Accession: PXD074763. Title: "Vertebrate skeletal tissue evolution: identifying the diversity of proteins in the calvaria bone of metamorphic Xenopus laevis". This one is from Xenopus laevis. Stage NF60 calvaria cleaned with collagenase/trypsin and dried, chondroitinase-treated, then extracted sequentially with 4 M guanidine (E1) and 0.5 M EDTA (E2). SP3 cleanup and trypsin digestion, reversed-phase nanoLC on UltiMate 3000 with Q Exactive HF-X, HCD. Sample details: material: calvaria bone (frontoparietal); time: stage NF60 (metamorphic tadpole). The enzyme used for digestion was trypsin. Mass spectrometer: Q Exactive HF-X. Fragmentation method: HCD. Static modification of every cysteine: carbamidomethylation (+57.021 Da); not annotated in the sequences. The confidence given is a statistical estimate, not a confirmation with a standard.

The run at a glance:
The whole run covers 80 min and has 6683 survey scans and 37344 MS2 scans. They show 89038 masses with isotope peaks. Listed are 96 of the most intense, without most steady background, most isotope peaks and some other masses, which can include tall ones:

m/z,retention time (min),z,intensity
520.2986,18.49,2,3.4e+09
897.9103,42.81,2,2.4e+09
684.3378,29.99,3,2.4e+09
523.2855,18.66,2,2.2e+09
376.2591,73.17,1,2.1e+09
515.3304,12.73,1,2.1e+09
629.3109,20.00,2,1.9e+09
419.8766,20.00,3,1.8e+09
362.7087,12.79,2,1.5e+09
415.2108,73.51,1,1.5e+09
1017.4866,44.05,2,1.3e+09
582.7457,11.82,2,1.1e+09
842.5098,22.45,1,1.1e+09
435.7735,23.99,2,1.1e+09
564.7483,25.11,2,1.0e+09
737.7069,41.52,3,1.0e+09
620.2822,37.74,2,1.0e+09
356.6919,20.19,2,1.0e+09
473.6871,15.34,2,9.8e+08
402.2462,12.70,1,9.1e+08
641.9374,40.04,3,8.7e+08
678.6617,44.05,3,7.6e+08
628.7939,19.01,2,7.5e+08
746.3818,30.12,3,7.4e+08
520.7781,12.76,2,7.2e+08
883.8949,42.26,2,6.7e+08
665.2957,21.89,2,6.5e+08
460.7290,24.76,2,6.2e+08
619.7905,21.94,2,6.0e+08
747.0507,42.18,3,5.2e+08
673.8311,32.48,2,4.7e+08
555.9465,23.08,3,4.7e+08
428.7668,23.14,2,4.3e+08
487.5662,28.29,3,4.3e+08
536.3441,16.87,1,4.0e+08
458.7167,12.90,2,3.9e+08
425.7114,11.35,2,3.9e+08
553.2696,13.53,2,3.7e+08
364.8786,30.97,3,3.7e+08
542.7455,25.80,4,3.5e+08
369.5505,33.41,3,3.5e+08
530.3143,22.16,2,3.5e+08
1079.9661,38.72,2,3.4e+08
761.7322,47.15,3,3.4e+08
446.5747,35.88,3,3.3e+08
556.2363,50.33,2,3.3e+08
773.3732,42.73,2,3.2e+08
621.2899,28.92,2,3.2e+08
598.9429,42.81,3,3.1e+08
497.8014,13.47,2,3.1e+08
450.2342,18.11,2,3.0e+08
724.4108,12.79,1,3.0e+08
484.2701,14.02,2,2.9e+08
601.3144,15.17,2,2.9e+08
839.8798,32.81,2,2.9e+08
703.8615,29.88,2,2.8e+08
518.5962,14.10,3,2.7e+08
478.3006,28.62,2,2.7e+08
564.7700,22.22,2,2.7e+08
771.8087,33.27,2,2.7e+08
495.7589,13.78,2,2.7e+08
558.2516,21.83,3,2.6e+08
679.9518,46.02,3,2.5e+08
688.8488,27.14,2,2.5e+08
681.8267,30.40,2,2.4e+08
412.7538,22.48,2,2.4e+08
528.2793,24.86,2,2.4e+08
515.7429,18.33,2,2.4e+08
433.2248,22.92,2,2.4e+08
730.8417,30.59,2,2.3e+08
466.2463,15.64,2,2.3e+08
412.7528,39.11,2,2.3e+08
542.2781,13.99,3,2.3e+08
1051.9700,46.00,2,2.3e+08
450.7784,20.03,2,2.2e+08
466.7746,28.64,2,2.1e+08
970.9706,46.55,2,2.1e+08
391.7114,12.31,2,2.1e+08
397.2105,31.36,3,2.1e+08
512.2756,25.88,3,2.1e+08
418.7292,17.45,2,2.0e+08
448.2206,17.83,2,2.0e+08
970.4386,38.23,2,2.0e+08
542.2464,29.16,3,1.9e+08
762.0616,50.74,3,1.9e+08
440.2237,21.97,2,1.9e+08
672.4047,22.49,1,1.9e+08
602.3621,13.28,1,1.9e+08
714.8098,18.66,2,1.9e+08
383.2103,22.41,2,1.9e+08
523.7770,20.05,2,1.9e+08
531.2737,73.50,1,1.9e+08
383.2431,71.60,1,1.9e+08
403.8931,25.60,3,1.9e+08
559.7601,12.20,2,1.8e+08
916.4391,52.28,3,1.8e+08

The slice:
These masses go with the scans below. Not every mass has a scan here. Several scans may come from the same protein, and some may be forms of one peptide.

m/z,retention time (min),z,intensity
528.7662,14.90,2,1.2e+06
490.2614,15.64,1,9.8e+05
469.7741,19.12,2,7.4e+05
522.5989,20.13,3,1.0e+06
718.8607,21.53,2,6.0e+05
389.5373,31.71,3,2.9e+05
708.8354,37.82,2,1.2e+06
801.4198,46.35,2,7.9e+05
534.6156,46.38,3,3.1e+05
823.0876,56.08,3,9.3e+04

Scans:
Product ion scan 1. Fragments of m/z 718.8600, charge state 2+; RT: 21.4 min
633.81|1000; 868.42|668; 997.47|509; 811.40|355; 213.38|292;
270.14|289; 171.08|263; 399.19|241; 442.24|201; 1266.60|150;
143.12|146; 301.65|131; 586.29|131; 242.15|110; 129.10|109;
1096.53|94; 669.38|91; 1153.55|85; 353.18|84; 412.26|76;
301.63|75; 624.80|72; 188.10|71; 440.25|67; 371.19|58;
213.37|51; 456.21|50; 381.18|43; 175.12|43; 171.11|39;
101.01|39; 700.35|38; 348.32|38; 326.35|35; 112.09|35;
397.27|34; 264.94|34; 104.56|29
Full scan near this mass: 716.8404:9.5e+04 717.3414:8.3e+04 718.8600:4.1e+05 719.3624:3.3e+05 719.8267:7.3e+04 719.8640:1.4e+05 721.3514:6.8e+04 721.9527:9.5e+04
Annotated peaks: 175.12: y1, 442.24: y4, 586.29: y6, 811.40: y8, 868.42: y9, 997.47: y10, 1096.53: y11, 1153.55: y12, 1266.60: y13, 633.81: y13²⁺, 171.11: b2, 440.25: b5, 624.80: y13-H2O²⁺, 143.12: a2, 412.26: a5, 171.08: internal P[Oxidation]G, 270.14: internal P[Oxidation]GV, 399.19: internal P[Oxidation]GVE, 456.21: internal P[Oxidation]GVEG, 112.09: Imm-R-NH3
Possible peptides:
1) GLP[Oxidation]GVEGPQGSP[Oxidation]GPR (moderate)

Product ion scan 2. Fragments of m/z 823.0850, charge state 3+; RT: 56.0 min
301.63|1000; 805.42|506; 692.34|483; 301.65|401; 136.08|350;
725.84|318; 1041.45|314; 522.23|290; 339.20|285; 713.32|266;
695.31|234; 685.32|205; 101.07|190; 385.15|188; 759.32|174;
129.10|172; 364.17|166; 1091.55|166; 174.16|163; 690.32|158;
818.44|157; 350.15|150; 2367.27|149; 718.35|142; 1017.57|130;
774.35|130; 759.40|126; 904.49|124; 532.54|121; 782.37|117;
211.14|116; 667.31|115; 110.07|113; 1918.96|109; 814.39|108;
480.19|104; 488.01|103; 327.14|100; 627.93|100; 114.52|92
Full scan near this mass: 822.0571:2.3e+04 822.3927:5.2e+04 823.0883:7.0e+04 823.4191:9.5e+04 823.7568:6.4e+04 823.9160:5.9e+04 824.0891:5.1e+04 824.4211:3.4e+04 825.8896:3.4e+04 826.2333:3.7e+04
Annotated peaks: 364.17: y3, 522.23: y5, 692.34: y7, 805.42: y8, 904.49: y9, 1017.57: y10, 1041.45: b9, 690.32: b12²⁺, 725.84: b13²⁺, 782.37: b14²⁺, 129.10: y1-H2O, 339.20: internal PLQ, 101.07: Imm-Q, 110.07: Imm-H, 136.08: Imm-Y
Possible peptides:
1) CYPHPGSELPLQALVLGLGTCGK (high)

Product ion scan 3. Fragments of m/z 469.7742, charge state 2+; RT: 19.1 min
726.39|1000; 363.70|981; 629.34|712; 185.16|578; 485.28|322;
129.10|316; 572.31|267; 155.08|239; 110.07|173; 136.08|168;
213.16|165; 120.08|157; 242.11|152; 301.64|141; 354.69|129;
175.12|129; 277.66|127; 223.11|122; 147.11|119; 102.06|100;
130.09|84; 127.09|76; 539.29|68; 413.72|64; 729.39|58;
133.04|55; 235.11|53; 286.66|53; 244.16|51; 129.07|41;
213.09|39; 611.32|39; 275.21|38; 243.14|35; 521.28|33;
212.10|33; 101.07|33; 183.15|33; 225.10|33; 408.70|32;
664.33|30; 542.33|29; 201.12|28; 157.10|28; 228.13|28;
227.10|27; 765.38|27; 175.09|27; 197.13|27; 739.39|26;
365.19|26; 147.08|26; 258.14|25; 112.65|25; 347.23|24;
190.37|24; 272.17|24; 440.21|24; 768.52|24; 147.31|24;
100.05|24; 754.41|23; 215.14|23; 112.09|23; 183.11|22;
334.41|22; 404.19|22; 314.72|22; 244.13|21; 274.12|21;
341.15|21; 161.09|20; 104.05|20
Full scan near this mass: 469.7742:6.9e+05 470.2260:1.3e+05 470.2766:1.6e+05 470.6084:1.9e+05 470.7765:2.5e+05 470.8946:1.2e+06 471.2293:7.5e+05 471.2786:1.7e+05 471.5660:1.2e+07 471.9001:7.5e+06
Annotated peaks: 175.12: y1, 485.28: y4, 243.14: y4²⁺, 572.31: y5, 286.66: y5²⁺, 629.34: y6, 726.39: y7, 363.70: y7²⁺, 213.16: b2, 277.66: y5-H2O²⁺, 611.32: y6-H2O, 354.69: y7-H2O²⁺, 185.16: a2, 127.09: internal PG-CO, 155.08: internal PG, 212.10: internal PN, 242.11: internal PGS, 112.09: Imm-R-NH3
Possible peptides:
1) VLPGSPNVR (moderate)

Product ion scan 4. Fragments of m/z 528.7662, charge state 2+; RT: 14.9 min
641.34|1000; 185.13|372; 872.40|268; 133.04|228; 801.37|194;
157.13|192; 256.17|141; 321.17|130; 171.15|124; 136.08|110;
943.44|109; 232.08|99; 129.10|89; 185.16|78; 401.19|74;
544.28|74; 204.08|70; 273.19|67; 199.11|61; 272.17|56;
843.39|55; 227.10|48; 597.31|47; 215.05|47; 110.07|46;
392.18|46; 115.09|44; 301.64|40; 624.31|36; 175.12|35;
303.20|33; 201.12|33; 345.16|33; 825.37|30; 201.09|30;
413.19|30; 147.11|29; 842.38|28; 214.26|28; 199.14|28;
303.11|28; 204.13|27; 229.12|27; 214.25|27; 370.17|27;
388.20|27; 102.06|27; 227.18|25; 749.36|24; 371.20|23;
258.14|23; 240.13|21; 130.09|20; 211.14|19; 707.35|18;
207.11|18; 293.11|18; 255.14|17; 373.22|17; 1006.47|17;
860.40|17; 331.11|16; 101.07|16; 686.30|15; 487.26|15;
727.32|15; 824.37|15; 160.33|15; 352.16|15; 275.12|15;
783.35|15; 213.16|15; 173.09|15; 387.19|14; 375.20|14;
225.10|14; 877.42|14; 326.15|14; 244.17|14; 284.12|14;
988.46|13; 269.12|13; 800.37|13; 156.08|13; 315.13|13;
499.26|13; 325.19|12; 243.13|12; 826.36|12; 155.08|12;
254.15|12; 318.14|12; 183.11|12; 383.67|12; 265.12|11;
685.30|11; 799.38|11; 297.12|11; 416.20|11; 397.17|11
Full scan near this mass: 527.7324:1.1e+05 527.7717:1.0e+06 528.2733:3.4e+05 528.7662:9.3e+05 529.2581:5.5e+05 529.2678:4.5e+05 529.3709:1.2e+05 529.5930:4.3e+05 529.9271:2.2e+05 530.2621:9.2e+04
Annotated peaks: 175.12: y1, 272.17: y2, 373.22: y3, 487.26: y4, 544.28: y5, 641.34: y6, 321.17: y6²⁺, 801.37: y7, 401.19: y7²⁺, 872.40: y8, 943.44: y9, 185.13: b2, 256.17: b3, 416.20: b4, 255.14: y2-NH3, 624.31: y6-NH3, 783.35: y7-H2O, 392.18: y7-H2O²⁺, 157.13: a2, 388.20: a4, 155.08: internal PG, 199.11: internal TP, 204.08: internal AC-CO, 232.08: internal AC, 269.12: internal PGN, 303.11: internal AAC, 370.17: internal PGNT, 133.04: Imm-C(cam)
Possible peptides:
1) LAACPGNTPR (very high)

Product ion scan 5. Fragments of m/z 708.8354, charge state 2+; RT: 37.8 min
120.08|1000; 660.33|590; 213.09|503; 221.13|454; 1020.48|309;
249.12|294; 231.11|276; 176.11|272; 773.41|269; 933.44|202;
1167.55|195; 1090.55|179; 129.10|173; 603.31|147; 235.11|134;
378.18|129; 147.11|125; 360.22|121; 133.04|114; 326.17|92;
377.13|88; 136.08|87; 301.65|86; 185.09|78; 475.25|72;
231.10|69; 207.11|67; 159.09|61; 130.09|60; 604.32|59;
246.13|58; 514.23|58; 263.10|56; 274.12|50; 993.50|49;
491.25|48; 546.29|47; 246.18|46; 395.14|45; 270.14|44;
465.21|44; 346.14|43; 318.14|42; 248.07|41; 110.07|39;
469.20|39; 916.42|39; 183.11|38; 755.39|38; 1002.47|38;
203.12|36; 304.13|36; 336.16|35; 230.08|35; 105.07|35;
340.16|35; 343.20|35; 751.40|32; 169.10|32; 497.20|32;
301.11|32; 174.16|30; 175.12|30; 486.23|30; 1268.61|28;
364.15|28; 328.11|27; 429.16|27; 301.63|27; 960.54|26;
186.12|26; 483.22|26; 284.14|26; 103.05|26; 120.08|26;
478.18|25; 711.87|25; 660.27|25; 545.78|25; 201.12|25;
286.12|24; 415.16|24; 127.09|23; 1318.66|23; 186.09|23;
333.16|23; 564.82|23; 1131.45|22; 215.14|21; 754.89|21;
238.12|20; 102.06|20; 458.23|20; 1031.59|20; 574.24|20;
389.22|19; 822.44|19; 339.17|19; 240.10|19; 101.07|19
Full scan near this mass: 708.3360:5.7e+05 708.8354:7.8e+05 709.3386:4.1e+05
Annotated peaks: 147.11: y1, 246.18: y2, 360.22: y3, 475.25: y4, 546.29: y5, 603.31: y6, 660.33: y7, 773.41: y8, 933.44: y9, 1020.48: y10, 1167.55: y11, 249.12: b2, 483.22: b4, 129.10: y1-H2O, 130.09: y1-NH3, 343.20: y3-NH3, 458.23: y4-NH3, 916.42: y9-NH3, 1002.47: y10-H2O, 231.11: b2-H2O, 378.18: b3-H2O, 465.21: b4-H2O, 221.13: a2, 207.11: internal FS-CO, 230.08: internal DN, 235.11: internal FS, 246.13: internal CL-CO, 248.07: internal SC, 274.12: internal CL, 301.11: internal ADN, 318.14: internal TFS-H2O, 336.16: internal TFS, 377.13: internal FSC-H2O, 395.14: internal FSC, 120.08: Imm-F, 133.04: Imm-C(cam)
Possible peptides:
1) FTFSCLGGADNVK at M+1 (very high)

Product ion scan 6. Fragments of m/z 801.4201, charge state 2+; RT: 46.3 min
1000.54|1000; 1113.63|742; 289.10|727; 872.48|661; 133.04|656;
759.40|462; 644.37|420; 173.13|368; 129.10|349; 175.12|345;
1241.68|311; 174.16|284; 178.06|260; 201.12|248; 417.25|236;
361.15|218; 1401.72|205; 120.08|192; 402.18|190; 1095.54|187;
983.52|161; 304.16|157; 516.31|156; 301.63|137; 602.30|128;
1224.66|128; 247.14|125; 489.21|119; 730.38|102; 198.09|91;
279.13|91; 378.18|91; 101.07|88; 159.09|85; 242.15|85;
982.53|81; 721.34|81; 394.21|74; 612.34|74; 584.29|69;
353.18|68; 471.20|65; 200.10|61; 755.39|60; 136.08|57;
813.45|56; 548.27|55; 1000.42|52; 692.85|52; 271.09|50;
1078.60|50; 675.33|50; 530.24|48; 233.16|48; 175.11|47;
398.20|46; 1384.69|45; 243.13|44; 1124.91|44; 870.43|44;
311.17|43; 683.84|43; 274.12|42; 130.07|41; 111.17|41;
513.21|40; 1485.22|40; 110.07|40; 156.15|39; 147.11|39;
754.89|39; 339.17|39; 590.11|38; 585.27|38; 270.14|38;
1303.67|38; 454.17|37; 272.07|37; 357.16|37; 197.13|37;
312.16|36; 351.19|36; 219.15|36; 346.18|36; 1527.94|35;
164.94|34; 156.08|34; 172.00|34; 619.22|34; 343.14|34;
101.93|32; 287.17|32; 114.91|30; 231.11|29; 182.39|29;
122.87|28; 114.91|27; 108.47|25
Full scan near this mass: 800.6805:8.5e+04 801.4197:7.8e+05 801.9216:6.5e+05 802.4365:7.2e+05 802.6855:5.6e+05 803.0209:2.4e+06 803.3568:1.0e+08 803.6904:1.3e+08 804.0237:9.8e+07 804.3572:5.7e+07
Annotated peaks: 175.12: y1, 304.16: y2, 417.25: y3, 516.31: y4, 644.37: y5, 759.40: y6, 872.48: y7, 1000.54: y8, 1113.63: y9, 1241.68: y10, 1401.72: y11, 201.12: b2, 361.15: b3, 489.21: b4, 602.30: b5, 982.53: y8-H2O, 983.52: y8-NH3, 1224.66: y10-NH3, 612.34: y10-H2O²⁺, 1384.69: y11-NH3, 692.85: y11-NH3²⁺, 343.14: b3-H2O, 471.20: b4-H2O, 584.29: b5-H2O, 585.27: b5-NH3, 173.13: a2, 242.15: internal QL, 243.13: internal LE, 274.12: internal LC, 289.10: internal CQ, 402.18: internal LCQ, 530.24: internal CQLQ, 101.07: Imm-Q, 133.04: Imm-C(cam)
Possible peptides:
1) SLCQLQLDQVLER (very high)

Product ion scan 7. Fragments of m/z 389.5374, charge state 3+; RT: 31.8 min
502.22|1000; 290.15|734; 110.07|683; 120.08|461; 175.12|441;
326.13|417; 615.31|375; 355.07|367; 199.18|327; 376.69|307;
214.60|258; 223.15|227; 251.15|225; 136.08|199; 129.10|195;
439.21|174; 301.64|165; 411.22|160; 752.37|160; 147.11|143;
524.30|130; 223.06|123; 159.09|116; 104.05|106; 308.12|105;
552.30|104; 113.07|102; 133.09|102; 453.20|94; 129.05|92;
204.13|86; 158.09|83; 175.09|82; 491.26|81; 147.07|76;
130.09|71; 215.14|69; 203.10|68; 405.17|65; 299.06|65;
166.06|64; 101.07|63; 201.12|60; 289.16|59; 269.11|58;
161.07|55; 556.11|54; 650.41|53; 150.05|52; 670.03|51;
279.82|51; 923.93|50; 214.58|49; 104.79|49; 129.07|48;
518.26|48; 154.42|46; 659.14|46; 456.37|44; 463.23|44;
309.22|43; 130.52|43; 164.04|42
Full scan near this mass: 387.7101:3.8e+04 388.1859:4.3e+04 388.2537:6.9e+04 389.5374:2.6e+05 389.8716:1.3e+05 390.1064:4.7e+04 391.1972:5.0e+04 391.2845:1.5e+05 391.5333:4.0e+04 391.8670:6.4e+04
Annotated peaks: 175.12: y1, 290.15: y2, 405.17: y3, 502.22: y4, 615.31: y5, 752.37: y6, 376.69: y6²⁺, 552.30: b5, 158.09: y1-NH3, 518.26: y9-H2O²⁺, 199.18: a2, 524.30: a5, 223.15: internal HL-CO, 251.15: internal HL, 269.11: internal MH, 326.13: internal GMH, 439.21: internal LGMH, 463.23: internal HLPD, 104.05: Imm-M, 110.07: Imm-H
Possible peptides:
1) ILGMHLPDDR (high)

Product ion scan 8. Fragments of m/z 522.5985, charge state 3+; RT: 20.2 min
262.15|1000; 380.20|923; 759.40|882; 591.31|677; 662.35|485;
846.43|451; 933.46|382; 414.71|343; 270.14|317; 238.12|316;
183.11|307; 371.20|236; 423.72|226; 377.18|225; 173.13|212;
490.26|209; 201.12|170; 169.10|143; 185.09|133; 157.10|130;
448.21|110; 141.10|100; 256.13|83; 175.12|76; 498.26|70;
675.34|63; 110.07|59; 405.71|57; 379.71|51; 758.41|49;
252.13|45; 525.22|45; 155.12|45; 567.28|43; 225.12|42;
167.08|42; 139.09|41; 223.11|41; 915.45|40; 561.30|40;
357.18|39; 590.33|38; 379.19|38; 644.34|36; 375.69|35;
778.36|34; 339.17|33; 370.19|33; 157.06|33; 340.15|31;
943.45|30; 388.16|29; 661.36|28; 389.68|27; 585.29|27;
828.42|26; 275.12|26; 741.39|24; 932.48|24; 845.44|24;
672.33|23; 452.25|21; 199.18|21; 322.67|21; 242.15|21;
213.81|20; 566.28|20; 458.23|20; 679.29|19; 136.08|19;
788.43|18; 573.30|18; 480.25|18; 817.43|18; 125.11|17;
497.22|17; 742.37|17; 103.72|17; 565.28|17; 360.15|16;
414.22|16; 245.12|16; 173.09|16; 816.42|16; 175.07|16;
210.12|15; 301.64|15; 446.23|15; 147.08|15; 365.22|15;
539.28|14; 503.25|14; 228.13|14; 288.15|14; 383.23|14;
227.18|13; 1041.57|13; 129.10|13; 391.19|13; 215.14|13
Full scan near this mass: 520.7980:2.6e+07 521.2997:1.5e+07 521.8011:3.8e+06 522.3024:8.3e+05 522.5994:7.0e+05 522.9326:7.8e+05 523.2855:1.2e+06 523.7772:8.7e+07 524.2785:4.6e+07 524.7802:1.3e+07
Annotated peaks: 175.12: y1, 391.19: y3, 448.21: y4, 561.30: y5, 675.34: y6, 788.43: y7, 1041.57: y10, 388.16: b3, 525.22: b4, 679.29: b6, 340.15: b6²⁺, 778.36: b7, 389.68: b7²⁺, 446.23: b8²⁺, 503.25: b9²⁺, 223.11: a2, 497.22: a4, 110.07: Imm-H, 136.08: Imm-Y
Possible peptides:
1) SYHHPGVLNIGSER (high)
Apparently also in the isolation window: LSSPATLNSR, charge 2, m/z 523.28; its peaks: 201.12: b2, 262.15: y2, 288.15: b3, 590.33: y5, 661.36: y6, 758.41: y7, 845.44: y8, 932.48: y9

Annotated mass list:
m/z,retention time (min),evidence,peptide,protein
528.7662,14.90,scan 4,LAACPGNTPR,igfbp2.S
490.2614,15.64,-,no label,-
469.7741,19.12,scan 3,VLPGSPNVR (uncertain),"igfbp2.S, if the peptide is right"
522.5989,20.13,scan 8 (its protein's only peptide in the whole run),SYHHPGVLNIGSER,Vicilin-like seed storage protein At2g18540 isoform X1 (A0A8J1LP08) (rests on one peptide)
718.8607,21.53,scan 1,GLP[Oxidation]GVEGPQGSP[Oxidation]GPR (uncertain),"col9a1.L, if the peptide is right"
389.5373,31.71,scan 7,ILGMHLPDDR,igfbp2.S
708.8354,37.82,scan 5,FTFSCLGGADNVK at M+1,ptges3.S
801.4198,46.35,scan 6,SLCQLQLDQVLER,igfbp2.S
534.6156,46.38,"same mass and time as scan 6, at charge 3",SLCQLQLDQVLER,igfbp2.S
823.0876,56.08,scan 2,CYPHPGSELPLQALVLGLGTCGK,igfbp2.S

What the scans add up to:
- Scans 2, 4, 6 and 7: 4 peptides of Insulin-like growth factor-binding protein 2 (igfbp2.S, A0A974H147). These scans cover residues 37-46, 85-107 and 186-208 of its 287 residues. Scan 3 may belong here too.